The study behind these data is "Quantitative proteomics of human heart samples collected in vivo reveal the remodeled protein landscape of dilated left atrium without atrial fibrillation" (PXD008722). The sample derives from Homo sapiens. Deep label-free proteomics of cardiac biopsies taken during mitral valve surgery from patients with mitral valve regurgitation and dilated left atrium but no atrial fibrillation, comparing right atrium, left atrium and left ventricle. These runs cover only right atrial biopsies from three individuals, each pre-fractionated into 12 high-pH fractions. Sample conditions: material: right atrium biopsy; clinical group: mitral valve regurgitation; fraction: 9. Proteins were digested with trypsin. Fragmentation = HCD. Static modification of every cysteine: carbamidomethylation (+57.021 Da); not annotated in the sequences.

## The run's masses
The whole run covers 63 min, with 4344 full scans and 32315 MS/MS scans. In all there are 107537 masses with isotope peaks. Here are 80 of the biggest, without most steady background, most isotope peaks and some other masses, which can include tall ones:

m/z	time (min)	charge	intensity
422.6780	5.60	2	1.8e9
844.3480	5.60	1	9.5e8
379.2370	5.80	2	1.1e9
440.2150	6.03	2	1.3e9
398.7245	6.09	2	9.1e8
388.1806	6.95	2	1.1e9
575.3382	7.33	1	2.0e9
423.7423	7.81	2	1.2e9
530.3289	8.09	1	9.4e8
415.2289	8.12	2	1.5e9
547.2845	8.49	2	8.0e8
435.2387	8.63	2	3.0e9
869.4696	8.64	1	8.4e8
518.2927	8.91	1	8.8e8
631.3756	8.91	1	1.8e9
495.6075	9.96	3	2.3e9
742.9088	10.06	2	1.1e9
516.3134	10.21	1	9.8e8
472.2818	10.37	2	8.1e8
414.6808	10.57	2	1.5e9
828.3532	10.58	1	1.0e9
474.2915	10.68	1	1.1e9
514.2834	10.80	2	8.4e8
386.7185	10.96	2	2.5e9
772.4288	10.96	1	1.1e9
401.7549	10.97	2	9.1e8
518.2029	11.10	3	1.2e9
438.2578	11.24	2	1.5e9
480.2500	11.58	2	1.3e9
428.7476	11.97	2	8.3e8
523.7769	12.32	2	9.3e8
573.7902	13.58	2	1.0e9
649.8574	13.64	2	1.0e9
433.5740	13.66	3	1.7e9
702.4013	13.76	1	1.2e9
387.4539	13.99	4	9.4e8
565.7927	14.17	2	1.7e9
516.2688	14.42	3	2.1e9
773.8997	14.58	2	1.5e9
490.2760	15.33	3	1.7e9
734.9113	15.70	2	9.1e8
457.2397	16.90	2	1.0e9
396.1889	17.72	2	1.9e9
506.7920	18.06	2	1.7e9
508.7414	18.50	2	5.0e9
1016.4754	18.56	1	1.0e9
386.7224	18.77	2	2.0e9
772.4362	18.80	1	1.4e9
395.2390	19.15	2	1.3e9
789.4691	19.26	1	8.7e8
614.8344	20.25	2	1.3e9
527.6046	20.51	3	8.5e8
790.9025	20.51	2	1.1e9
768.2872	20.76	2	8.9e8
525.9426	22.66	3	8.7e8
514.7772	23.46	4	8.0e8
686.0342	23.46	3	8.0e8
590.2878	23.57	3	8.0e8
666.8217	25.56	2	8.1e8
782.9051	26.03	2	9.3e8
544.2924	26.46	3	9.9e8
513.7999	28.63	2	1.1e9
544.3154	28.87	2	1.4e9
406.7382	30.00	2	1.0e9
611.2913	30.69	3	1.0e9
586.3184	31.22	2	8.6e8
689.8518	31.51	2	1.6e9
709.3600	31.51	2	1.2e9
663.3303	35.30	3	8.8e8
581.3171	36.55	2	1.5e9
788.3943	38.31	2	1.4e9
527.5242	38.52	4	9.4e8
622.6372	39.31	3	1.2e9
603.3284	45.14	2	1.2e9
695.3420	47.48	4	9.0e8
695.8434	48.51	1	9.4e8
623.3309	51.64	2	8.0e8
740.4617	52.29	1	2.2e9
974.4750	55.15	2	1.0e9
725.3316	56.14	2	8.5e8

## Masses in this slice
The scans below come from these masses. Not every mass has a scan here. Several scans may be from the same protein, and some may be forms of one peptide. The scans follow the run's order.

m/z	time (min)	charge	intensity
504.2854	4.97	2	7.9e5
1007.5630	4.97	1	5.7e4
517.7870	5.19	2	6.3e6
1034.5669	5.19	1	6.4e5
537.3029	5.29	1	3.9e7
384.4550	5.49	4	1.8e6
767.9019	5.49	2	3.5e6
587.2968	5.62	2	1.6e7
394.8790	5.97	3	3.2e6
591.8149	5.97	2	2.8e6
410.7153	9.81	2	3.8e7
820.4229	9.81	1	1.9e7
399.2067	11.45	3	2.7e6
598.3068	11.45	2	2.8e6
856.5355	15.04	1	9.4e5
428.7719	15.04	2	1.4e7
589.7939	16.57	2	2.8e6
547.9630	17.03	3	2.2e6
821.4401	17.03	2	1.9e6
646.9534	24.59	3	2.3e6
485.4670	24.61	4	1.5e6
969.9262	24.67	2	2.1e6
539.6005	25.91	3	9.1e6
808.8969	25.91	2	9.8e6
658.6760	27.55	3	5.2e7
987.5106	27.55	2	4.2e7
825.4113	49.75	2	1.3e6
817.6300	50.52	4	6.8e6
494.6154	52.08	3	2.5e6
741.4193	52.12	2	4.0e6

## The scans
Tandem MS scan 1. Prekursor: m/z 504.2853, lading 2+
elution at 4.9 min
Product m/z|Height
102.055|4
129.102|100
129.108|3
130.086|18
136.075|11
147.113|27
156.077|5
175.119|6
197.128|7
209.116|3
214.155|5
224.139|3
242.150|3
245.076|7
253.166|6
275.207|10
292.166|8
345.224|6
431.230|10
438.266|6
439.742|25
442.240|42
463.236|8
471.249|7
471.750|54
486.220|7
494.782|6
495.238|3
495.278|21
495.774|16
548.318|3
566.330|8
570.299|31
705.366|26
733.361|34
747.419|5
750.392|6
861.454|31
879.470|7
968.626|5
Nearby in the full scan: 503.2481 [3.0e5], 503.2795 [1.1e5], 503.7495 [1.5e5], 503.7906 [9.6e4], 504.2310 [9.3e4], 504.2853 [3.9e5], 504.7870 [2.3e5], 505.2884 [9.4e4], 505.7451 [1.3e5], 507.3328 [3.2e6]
Match: LRGN[Deamidated]QYKK
Certainty: firm, 98%
From: Matrix-remodeling-associated protein 7 (MXRA7, P84157)
Marked peaks:
129.102 → y(1)-H2O
130.086 → y(1)-NH3
136.075 → imm Y
147.113 → y(1)
253.166 → b(2)-NH3
275.207 → y(2)
292.166 → int. YK
431.230 → b(7)²⁺
438.266 → y(3)
442.240 → b(4)
495.278 → p-H2O²⁺
495.774 → p-NH3²⁺
548.318 → y(4)-H2O
566.330 → y(4)
570.299 → b(5)
705.366 → a(6)
733.361 → b(6)
861.454 → b(7)

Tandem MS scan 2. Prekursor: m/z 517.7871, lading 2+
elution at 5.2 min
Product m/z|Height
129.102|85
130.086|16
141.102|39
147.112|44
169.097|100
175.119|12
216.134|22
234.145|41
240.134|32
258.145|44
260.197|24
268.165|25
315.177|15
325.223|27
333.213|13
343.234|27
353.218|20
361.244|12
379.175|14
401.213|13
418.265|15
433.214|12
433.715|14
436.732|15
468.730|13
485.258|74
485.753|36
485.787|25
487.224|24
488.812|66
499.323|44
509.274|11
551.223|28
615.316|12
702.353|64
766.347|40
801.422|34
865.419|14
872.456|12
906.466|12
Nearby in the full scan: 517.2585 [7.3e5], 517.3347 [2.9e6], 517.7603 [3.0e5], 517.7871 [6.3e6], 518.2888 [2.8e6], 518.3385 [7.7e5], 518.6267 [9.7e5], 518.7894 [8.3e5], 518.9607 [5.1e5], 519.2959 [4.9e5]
Match: KQQM[Oxidation]AVVSK
Certainty: firm, 99%
From: Aminomethyltransferase, mitochondrial (AMT, P48728)
Marked peaks:
129.102 → y(1)-H2O
130.086 → y(1)-NH3
147.112 → y(1)
216.134 → y(2)-H2O
234.145 → y(2)
240.134 → b(2)-NH3
333.213 → y(3)
401.213 → b(7)²⁺
485.787 → p-CH4SO²⁺
509.274 → p-NH3²⁺
702.353 → b(6)
801.422 → b(7)
906.466 → y(8)

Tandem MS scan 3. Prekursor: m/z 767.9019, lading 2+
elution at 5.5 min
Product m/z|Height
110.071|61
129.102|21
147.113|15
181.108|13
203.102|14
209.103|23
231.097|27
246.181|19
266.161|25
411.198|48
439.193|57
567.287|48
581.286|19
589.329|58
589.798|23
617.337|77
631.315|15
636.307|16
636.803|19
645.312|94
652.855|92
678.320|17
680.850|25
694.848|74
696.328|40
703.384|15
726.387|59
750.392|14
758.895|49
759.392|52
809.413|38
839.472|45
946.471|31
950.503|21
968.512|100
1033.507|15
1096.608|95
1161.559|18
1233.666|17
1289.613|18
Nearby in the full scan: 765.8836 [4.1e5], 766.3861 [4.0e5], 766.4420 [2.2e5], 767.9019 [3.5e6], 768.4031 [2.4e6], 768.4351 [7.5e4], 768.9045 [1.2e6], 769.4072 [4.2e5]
Match: TEAHKEIHSQQVK
Certainty: firm, 99%
From: Syntaxin-18 (STX18, Q9P2W9)
Marked peaks:
110.071 → imm H
129.102 → y(1)-H2O
147.113 → y(1)
181.108 → int. AH-CO
203.102 → a(2)
209.103 → int. AH
231.097 → b(2)
246.181 → y(2)
266.161 → int. HK
411.198 → a(4)
439.193 → b(4)
567.287 → b(5)
581.286 → b(10)²⁺
589.329 → y(5)
617.337 → y(10)²⁺
636.307 → b(11)-H2O²⁺
636.803 → b(11)-NH3²⁺
645.312 → b(11)²⁺
652.855 → y(11)²⁺
678.320 → b(6)-H2O
694.848 → b(12)²⁺
696.328 → b(6)
726.387 → y(6)
758.895 → p-H2O²⁺
759.392 → p-NH3²⁺
809.413 → b(7)
839.472 → y(7)
946.471 → b(8)
950.503 → y(8)-H2O
968.512 → y(8)
1033.507 → b(9)
1096.608 → y(9)
1161.559 → b(10)
1233.666 → y(10)
1289.613 → b(11)

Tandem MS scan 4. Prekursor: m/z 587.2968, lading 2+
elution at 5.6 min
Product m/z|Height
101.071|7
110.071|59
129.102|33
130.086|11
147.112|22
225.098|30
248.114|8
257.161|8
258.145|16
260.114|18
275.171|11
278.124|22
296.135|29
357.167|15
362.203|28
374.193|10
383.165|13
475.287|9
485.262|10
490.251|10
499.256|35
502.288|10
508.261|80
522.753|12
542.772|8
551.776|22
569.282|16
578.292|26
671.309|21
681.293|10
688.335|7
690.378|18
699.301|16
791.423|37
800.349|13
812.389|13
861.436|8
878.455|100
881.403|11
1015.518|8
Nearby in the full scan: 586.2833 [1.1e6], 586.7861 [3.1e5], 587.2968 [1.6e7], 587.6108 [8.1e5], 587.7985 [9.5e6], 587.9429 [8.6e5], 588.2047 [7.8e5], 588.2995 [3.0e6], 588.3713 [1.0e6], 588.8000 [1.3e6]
Match: ASHSTSQLSQK
Certainty: firm, 99%
From: WD repeat-containing protein 37 (WDR37, Q9Y2I8)
Marked peaks:
101.071 → imm Q
110.071 → imm H
129.102 → y(1)-H2O
130.086 → y(1)-NH3
147.112 → y(1)
225.098 → int. SH
257.161 → y(2)-H2O
258.145 → y(2)-NH3
275.171 → y(2)
278.124 → b(3)-H2O
296.135 → b(3)
362.203 → y(3)
383.165 → b(4)
475.287 → y(4)
499.256 → y(9)-H2O²⁺
508.261 → y(9)²⁺
542.772 → y(10)-H2O²⁺
551.776 → y(10)²⁺
578.292 → p-H2O²⁺
671.309 → a(7)
681.293 → b(7)-H2O
690.378 → y(6)
699.301 → b(7)
791.423 → y(7)
812.389 → b(8)
861.436 → y(8)-NH3
878.455 → y(8)
881.403 → b(9)-H2O
1015.518 → y(9)

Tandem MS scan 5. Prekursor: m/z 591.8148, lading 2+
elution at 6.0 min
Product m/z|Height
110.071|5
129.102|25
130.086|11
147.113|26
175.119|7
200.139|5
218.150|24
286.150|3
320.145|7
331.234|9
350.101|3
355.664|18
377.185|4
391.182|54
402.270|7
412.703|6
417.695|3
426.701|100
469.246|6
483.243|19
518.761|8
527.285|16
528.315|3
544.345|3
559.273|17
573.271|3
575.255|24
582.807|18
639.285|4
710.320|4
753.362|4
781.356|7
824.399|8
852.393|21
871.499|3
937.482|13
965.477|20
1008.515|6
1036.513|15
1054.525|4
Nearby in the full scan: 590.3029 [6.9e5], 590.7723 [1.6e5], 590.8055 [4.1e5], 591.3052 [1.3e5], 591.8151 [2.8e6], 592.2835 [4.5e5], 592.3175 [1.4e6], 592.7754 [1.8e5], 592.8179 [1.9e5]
Match: ERESHAAALAK
Certainty: good, 90%
Competing matches: REESHAAALAK, speculative, 5%
From: Small G protein signaling modulator 1 (SGSM1, Q2NKQ1)
Marked peaks under the best match:
110.071 → imm H
129.102 → y(1)-H2O
130.086 → y(1)-NH3
147.113 → y(1)
200.139 → y(2)-H2O
218.150 → y(2)
286.150 → b(2)
320.145 → b(5)²⁺
331.234 → y(3)
355.664 → b(6)²⁺
391.182 → b(7)²⁺
402.270 → y(4)
417.695 → b(8)-H2O²⁺
426.701 → b(8)²⁺
483.243 → b(9)²⁺
518.761 → b(10)²⁺
544.345 → y(6)
582.807 → p-H2O²⁺
639.285 → b(5)
710.320 → b(6)
753.362 → a(7)
781.356 → b(7)
824.399 → a(8)
852.393 → b(8)
937.482 → a(9)
965.477 → b(9)
1008.515 → a(10)
1036.513 → b(10)

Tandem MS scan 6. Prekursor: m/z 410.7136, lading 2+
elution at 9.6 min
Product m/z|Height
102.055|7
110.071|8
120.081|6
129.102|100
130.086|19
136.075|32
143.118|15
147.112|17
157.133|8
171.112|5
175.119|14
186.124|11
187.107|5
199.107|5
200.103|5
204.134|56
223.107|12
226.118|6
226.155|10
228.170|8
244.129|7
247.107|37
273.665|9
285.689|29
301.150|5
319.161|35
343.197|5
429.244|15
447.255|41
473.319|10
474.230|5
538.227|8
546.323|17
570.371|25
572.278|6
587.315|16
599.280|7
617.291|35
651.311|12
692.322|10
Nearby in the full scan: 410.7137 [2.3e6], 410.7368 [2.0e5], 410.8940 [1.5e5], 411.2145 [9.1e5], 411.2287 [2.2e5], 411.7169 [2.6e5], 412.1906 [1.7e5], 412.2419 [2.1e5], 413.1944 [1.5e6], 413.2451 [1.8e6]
Match: [Gln->pyro-Glu]-QYVKDGK
Certainty: firm, 99%
From: Inorganic pyrophosphatase 2, mitochondrial (PPA2, Q9H2U2)
Marked peaks:
129.102 → y(1)-H2O
130.086 → y(1)-NH3
136.075 → imm Y
147.112 → y(1)
186.124 → y(2)-H2O
187.107 → y(2)-NH3
204.134 → y(2)
228.170 → int. VK
244.129 → int. KD
247.107 → a(2)
273.665 → y(5)²⁺
301.150 → y(3)-H2O
319.161 → y(3)
343.197 → int. VKD
429.244 → y(4)-H2O
447.255 → y(4)
546.323 → y(5)
599.280 → b(5)-H2O
617.291 → b(5)

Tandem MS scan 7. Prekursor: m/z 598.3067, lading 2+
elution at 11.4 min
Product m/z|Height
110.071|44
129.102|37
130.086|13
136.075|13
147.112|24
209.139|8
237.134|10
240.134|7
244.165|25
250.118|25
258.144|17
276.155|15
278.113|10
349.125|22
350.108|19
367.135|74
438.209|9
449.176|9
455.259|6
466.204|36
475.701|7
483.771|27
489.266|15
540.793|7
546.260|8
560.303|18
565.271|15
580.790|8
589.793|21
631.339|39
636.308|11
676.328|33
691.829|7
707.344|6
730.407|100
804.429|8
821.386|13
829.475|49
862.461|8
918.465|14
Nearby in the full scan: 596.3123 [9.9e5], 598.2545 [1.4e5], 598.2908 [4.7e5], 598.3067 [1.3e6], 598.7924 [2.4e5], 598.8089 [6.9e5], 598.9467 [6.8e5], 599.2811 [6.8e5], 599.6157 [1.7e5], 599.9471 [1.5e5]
Match: DNHVVAAGGVEK
Certainty: firm, 99%
From: Nicotinate-nucleotide pyrophosphorylase [carboxylating] (QPRT, Q15274)
Marked peaks:
110.071 → imm H
129.102 → y(1)-H2O
130.086 → y(1)-NH3
147.112 → y(1)
209.139 → int. HV-CO
237.134 → int. HV
258.144 → y(2)-H2O
276.155 → y(2)
349.125 → b(3)-H2O
350.108 → b(3)-NH3
367.135 → b(3)
438.209 → a(4)
449.176 → b(4)-NH3
466.204 → b(4)
483.771 → y(10)²⁺
489.266 → y(5)
540.793 → y(11)²⁺
560.303 → y(6)
565.271 → b(5)
589.793 → p-NH3²⁺
631.339 → y(7)
636.308 → b(6)
707.344 → b(7)
730.407 → y(8)
821.386 → b(9)
829.475 → y(9)

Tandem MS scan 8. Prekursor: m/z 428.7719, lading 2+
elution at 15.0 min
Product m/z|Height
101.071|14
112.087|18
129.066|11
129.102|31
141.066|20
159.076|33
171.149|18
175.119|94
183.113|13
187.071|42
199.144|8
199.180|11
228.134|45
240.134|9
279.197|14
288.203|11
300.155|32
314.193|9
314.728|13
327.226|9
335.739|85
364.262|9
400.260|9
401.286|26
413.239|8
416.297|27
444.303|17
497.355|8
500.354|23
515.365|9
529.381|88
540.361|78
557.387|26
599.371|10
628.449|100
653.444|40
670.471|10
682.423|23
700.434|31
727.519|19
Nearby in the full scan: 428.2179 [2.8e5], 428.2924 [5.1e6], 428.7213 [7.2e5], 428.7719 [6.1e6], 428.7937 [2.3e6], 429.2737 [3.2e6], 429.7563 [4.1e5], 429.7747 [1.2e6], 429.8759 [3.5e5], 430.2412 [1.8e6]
Match: GEILLRR
Certainty: firm, 98%
From: Prostaglandin F2 receptor negative regulator (PTGFRN, Q9P2B2)
Marked peaks:
112.087 → imm R-NH3
159.076 → a(2)
175.119 → y(1)
187.071 → b(2)
279.197 → y(4)²⁺
300.155 → b(3)
314.193 → y(2)-NH3
327.226 → y(5)-NH3²⁺
335.739 → y(5)²⁺
400.260 → y(6)²⁺
413.239 → b(4)
444.303 → y(3)
540.361 → y(4)-NH3
557.387 → y(4)
653.444 → y(5)-NH3
670.471 → y(5)
682.423 → b(6)
Further peaks fit a co-eluting peptide: GAVVILRK (2+), giving b(2) 129.066, b(3) 228.134, y(3) 416.297, y(4) 529.381, y(5) 628.449, y(6) 727.519

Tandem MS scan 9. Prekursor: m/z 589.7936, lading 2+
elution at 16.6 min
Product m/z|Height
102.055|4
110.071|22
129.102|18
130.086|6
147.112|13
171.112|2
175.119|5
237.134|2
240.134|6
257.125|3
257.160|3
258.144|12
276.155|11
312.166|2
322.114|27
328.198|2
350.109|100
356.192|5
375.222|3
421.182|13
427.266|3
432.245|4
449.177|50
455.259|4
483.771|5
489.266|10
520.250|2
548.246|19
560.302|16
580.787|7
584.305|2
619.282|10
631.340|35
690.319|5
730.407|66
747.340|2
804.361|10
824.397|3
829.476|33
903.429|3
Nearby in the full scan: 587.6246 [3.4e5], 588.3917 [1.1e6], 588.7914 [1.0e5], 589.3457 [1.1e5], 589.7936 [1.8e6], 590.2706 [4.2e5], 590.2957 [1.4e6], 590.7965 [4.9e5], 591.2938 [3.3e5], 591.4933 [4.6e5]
Compared with scan 7, the neutral mass is about 17.03 Da lighter. Shared peaks include that scan's y(1), y(2), y(5), y(6), y(7), y(8), y(9) and y(10)²⁺. Shifted by that mass: scan 7's b(3) to 350.109, b(4) to 449.177, b(5) to 548.246, b(6) to 619.282, b(7) to 690.319.
Match: DN[Ammonia-loss]HVVAAGGVEK
Certainty: fair, 75%
From: Nicotinate-nucleotide pyrophosphorylase [carboxylating] (QPRT, Q15274), if the peptide is right
Marked peaks:
102.055 → imm E
110.071 → imm H
129.102 → y(1)-H2O
130.086 → y(1)-NH3
147.112 → y(1)
171.112 → int. VA
237.134 → int. HV
257.125 → int. AAGG
258.144 → y(2)-H2O
276.155 → y(2)
322.114 → a(3)
350.109 → b(3)
375.222 → y(3)
421.182 → a(4)
432.245 → y(4)
449.177 → b(4)
483.771 → y(10)²⁺
489.266 → y(5)
520.250 → a(5)
548.246 → b(5)
560.302 → y(6)
580.787 → p-H2O²⁺
619.282 → b(6)
631.340 → y(7)
690.319 → b(7)
730.407 → y(8)
747.340 → b(8)
804.361 → b(9)
829.476 → y(9)
903.429 → b(10)

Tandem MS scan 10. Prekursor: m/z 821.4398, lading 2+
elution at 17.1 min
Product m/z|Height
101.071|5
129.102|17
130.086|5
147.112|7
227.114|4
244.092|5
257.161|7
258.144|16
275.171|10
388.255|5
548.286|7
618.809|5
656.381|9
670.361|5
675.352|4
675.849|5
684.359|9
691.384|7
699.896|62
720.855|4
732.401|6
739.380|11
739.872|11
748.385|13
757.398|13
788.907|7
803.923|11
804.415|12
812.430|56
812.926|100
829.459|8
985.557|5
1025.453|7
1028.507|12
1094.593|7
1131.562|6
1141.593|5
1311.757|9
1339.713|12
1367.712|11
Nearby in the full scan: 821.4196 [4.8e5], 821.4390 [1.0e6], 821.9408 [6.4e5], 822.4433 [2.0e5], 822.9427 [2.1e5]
Match: QDSPTKRPALCIQK
Certainty: firm, 99%
From: Small G protein signaling modulator 1 (SGSM1, Q2NKQ1)
Marked peaks:
101.071 → a(1)
129.102 → y(1)-H2O
130.086 → y(1)-NH3
147.112 → y(1)
244.092 → b(2)
257.161 → y(2)-H2O
258.144 → y(2)-NH3
275.171 → y(2)
388.255 → y(3)
548.286 → y(4)
618.809 → b(11)-H2O²⁺
656.381 → y(11)²⁺
675.352 → b(12)-H2O²⁺
675.849 → b(12)-NH3²⁺
684.359 → b(12)²⁺
691.384 → y(12)-NH3²⁺
699.896 → y(12)²⁺
732.401 → y(6)
739.380 → b(13)-H2O²⁺
739.872 → b(13)-NH3²⁺
748.385 → b(13)²⁺
812.430 → p-H2O²⁺
812.926 → p-NH3²⁺
829.459 → y(7)
985.557 → y(8)
1094.593 → b(10)
1311.757 → y(11)
1339.713 → a(12)
1367.712 → b(12)

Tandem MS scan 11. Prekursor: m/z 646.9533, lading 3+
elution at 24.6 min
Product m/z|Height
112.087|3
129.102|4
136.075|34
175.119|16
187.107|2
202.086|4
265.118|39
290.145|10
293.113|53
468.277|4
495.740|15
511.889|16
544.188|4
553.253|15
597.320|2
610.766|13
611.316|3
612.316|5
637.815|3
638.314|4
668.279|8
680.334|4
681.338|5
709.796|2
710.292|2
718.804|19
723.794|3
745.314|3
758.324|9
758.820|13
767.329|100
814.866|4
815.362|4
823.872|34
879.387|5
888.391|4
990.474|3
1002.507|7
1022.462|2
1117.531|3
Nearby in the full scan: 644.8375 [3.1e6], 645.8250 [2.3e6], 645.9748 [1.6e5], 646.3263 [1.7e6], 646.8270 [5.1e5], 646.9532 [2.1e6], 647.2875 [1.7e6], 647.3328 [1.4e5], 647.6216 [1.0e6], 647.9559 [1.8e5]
Match: YELPTDDDTYEEHRR
Certainty: firm, 99%
From: E3 ubiquitin-protein ligase RNF181 (RNF181, Q9P0P0)
Marked peaks:
112.087 → imm R-NH3
136.075 → imm Y
175.119 → y(1)
265.118 → a(2)
293.113 → b(2)
468.277 → y(3)
495.740 → y(7)²⁺
511.889 → y(12)³⁺
544.188 → int. PTDDD
553.253 → y(8)²⁺
597.320 → y(4)
610.766 → y(9)²⁺
668.279 → y(10)²⁺
709.796 → y(11)-H2O²⁺
710.292 → y(11)-NH3²⁺
718.804 → y(11)²⁺
758.324 → y(12)-H2O²⁺
758.820 → y(12)-NH3²⁺
767.329 → y(12)²⁺
814.866 → y(13)-H2O²⁺
815.362 → y(13)-NH3²⁺
823.872 → y(13)²⁺
879.387 → y(14)-H2O²⁺
888.391 → y(14)²⁺
990.474 → y(7)

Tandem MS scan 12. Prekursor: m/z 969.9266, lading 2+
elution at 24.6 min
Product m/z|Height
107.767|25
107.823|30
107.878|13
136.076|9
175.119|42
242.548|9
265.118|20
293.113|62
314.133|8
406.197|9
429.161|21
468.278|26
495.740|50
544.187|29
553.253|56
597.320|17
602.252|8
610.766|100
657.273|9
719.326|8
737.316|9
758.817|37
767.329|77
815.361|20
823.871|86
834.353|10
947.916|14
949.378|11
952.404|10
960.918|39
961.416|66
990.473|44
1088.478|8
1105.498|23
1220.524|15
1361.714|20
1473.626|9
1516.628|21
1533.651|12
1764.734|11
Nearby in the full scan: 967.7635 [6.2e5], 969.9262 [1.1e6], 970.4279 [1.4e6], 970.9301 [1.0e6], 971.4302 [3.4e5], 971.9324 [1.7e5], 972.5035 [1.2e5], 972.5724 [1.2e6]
Same neutral mass as scan 11, in a different charge state and at about the same time. Recurring here: that scan's y(3), y(4), y(7), y(7)²⁺, y(8)²⁺, y(9)²⁺, y(12)²⁺ and y(13)²⁺.
Match: YELPTDDDTYEEHRR
Certainty: firm, 99%
From: E3 ubiquitin-protein ligase RNF181 (RNF181, Q9P0P0)
Marked peaks:
136.076 → imm Y
175.119 → y(1)
265.118 → a(2)
293.113 → b(2)
314.133 → int. PTD
406.197 → b(3)
429.161 → int. PTDD
468.278 → y(3)
495.740 → y(7)²⁺
544.187 → int. PTDDD
553.253 → y(8)²⁺
597.320 → y(4)
602.252 → y(9)-NH3²⁺
610.766 → y(9)²⁺
719.326 → b(6)
758.817 → y(12)-NH3²⁺
767.329 → y(12)²⁺
815.361 → y(13)-NH3²⁺
823.871 → y(13)²⁺
834.353 → b(7)
949.378 → b(8)
960.918 → p-H2O²⁺
961.416 → p-NH3²⁺
990.473 → y(7)
1088.478 → y(8)-NH3
1105.498 → y(8)
1220.524 → y(9)
1516.628 → y(12)-NH3
1533.651 → y(12)
1764.734 → b(14)

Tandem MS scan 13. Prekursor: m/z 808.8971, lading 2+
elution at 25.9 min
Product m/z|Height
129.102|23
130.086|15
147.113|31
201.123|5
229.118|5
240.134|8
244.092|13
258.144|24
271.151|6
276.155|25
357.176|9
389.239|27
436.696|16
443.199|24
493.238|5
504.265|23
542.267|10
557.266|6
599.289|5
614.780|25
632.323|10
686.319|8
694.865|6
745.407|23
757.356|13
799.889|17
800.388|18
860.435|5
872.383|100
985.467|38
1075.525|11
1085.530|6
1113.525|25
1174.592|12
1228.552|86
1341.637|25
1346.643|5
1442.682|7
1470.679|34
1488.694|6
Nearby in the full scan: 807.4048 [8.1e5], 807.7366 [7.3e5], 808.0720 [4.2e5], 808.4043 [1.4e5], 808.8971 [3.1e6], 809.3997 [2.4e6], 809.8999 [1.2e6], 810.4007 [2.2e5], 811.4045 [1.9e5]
Match: GGRGDVGSADIQDLEK
Certainty: firm, 99%
From: Signal recognition particle receptor subunit beta (SRPRB, Q9Y5M8)
Marked peaks:
129.102 → y(1)-H2O
130.086 → y(1)-NH3
147.113 → y(1)
201.123 → int. DI-CO
229.118 → int. DI
244.092 → int. QD
258.144 → y(2)-H2O
271.151 → b(3)
276.155 → y(2)
357.176 → int. DIQ
389.239 → y(3)
436.696 → b(10)²⁺
443.199 → b(5)
493.238 → b(11)²⁺
504.265 → y(4)
542.267 → b(6)
557.266 → b(12)²⁺
599.289 → b(7)
614.780 → b(13)²⁺
632.323 → y(5)
686.319 → b(8)
745.407 → y(6)
757.356 → b(9)
799.889 → p-H2O²⁺
800.388 → p-NH3²⁺
860.435 → y(7)
872.383 → b(10)
985.467 → b(11)
1075.525 → y(10)
1085.530 → a(12)
1113.525 → b(12)
1174.592 → y(11)
1228.552 → b(13)
1341.637 → b(14)
1346.643 → y(13)
1442.682 → a(15)
1470.679 → b(15)

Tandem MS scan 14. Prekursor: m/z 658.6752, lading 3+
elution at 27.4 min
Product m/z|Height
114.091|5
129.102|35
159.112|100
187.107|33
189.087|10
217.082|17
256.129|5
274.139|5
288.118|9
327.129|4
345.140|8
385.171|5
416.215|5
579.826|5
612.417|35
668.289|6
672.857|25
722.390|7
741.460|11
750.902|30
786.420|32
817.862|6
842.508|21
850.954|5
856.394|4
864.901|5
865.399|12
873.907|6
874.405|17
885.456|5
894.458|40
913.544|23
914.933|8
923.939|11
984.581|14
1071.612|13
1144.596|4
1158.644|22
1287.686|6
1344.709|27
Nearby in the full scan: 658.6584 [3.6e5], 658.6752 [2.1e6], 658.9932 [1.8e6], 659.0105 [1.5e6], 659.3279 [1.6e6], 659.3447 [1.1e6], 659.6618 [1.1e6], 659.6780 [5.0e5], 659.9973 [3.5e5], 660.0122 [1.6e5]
Match: SVSEAGVGESSAATEPIRVK
Certainty: firm, 99%
From: Myomesin-3 (MYOM3, Q5VTT5)
Marked peaks:
129.102 → y(1)-H2O
159.112 → a(2)
187.107 → b(2)
189.087 → int. SE-CO
217.082 → int. SE
256.129 → b(3)-H2O
274.139 → b(3)
288.118 → int. SEA
345.140 → int. SEAG
385.171 → b(4)-H2O
579.826 → y(11)²⁺
612.417 → y(5)
672.857 → y(13)²⁺
722.390 → y(14)²⁺
741.460 → y(6)
750.902 → y(15)²⁺
786.420 → y(16)²⁺
842.508 → y(7)
885.456 → y(18)-H2O²⁺
894.458 → y(18)²⁺
913.544 → y(8)
984.581 → y(9)
1071.612 → y(10)
1158.644 → y(11)
1287.686 → y(12)
1344.709 → y(13)

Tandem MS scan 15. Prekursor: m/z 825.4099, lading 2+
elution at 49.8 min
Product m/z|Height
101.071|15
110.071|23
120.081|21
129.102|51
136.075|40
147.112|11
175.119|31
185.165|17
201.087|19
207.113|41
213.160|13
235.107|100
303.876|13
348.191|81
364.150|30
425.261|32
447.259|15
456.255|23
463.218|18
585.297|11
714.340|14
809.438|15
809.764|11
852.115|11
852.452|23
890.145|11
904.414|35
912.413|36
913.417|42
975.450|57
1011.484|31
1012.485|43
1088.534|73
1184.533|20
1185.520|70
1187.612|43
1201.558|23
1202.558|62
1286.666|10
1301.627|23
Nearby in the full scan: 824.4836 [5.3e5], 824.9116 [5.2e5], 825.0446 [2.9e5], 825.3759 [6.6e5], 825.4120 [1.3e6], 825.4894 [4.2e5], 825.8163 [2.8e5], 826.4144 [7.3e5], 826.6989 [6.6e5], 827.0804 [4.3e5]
Match: EAYVVLAW[Trp->Kynurenin]EEPSPR
Certainty: good, 90%
From: Myomesin-3 (MYOM3, Q5VTT5)
Marked peaks:
136.075 → imm Y
175.119 → y(1)
201.087 → b(2)
364.150 → b(3)
456.255 → y(4)
463.218 → b(4)
585.297 → y(5)
714.340 → y(6)
904.414 → y(7)
975.450 → y(8)
1088.534 → y(9)
1187.612 → y(10)
1286.666 → y(11)

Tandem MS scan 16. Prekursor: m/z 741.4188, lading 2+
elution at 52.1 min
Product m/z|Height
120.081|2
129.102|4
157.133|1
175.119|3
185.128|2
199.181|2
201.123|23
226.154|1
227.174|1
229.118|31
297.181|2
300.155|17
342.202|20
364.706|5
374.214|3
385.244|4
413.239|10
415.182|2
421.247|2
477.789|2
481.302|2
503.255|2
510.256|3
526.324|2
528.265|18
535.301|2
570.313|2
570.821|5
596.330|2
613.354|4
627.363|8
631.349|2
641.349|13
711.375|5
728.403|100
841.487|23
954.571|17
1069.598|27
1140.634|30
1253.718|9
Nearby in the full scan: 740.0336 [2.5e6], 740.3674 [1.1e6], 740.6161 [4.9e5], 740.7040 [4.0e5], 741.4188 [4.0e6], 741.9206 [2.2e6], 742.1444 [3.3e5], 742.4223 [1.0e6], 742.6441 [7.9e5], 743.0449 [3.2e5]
Match: DILADLIPKEQAR
Certainty: firm, 99%
From: Citrate synthase, mitochondrial (CS, O75390)
Marked peaks:
157.133 → int. LA-CO
175.119 → y(1)
185.128 → int. LA
199.181 → int. IL-CO
201.123 → a(2)
226.154 → int. PK
227.174 → int. IL
229.118 → b(2)
300.155 → int. LAD
342.202 → b(3)
364.706 → y(6)²⁺
374.214 → y(3)
385.244 → a(4)
413.239 → b(4)
421.247 → y(7)²⁺
477.789 → y(8)²⁺
503.255 → y(4)
510.256 → b(5)-H2O
528.265 → b(5)
535.301 → y(9)²⁺
570.821 → y(10)²⁺
613.354 → a(6)
627.363 → y(11)²⁺
631.349 → y(5)
641.349 → b(6)
711.375 → y(6)-NH3
728.403 → y(6)
841.487 → y(7)
954.571 → y(8)
1069.598 → y(9)
1140.634 → y(10)
1253.718 → y(11)

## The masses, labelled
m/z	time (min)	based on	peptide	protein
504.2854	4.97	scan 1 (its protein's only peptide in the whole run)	LRGN[Deamidated]QYKK	MXRA7 (rests on one peptide)
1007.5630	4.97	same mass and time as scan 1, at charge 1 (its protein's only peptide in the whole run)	LRGN[Deamidated]QYKK	MXRA7 (rests on one peptide)
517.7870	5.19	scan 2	KQQM[Oxidation]AVVSK	AMT
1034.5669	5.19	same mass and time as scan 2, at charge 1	KQQM[Oxidation]AVVSK	AMT
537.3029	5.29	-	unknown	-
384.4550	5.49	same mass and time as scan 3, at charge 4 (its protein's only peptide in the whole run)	TEAHKEIHSQQVK	STX18 (rests on one peptide)
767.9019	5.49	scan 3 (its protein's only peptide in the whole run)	TEAHKEIHSQQVK	STX18 (rests on one peptide)
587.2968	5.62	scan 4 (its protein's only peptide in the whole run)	ASHSTSQLSQK	WDR37 (rests on one peptide)
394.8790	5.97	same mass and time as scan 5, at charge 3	ERESHAAALAK	SGSM1
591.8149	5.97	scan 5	ERESHAAALAK	SGSM1
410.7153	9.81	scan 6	[Gln->pyro-Glu]-QYVKDGK	PPA2
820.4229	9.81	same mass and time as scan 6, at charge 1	[Gln->pyro-Glu]-QYVKDGK	PPA2
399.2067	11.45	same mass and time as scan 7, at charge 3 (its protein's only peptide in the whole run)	DNHVVAAGGVEK	QPRT (rests on one peptide)
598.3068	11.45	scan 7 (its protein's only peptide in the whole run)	DNHVVAAGGVEK	QPRT (rests on one peptide)
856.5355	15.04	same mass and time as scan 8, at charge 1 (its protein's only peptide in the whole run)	GEILLRR	PTGFRN (rests on one peptide)
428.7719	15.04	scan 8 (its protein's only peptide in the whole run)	GEILLRR	PTGFRN (rests on one peptide)
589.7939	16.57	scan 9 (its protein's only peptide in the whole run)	DN[Ammonia-loss]HVVAAGGVEK (uncertain)	QPRT, if the peptide is right (rests on one peptide)
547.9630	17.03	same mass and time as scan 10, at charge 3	QDSPTKRPALCIQK	SGSM1
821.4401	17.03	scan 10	QDSPTKRPALCIQK	SGSM1
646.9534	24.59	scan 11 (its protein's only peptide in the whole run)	YELPTDDDTYEEHRR	RNF181 (rests on one peptide)
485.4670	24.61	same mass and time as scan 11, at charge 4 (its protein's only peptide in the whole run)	YELPTDDDTYEEHRR	RNF181 (rests on one peptide)
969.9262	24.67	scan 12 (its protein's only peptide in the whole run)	YELPTDDDTYEEHRR	RNF181 (rests on one peptide)
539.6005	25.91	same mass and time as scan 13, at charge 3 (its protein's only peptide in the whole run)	GGRGDVGSADIQDLEK	SRPRB (rests on one peptide)
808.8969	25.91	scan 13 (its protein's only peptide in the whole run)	GGRGDVGSADIQDLEK	SRPRB (rests on one peptide)
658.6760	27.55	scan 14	SVSEAGVGESSAATEPIRVK	MYOM3
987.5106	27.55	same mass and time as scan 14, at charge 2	SVSEAGVGESSAATEPIRVK	MYOM3
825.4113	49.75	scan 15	EAYVVLAW[Trp->Kynurenin]EEPSPR	MYOM3
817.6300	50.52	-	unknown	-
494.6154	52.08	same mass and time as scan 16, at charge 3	DILADLIPKEQAR	CS
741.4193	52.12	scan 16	DILADLIPKEQAR	CS

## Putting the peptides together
- Scans 5 and 10: 2 peptides of Small G protein signaling modulator 1 (SGSM1, Q2NKQ1). These scans cover residues 213-226 and 672-682 of its 1148 residues.
- Scans 14 and 15: 2 peptides of Myomesin-3 (MYOM3, Q5VTT5). These scans cover residues 514-527 and 675-694 of its 1437 residues.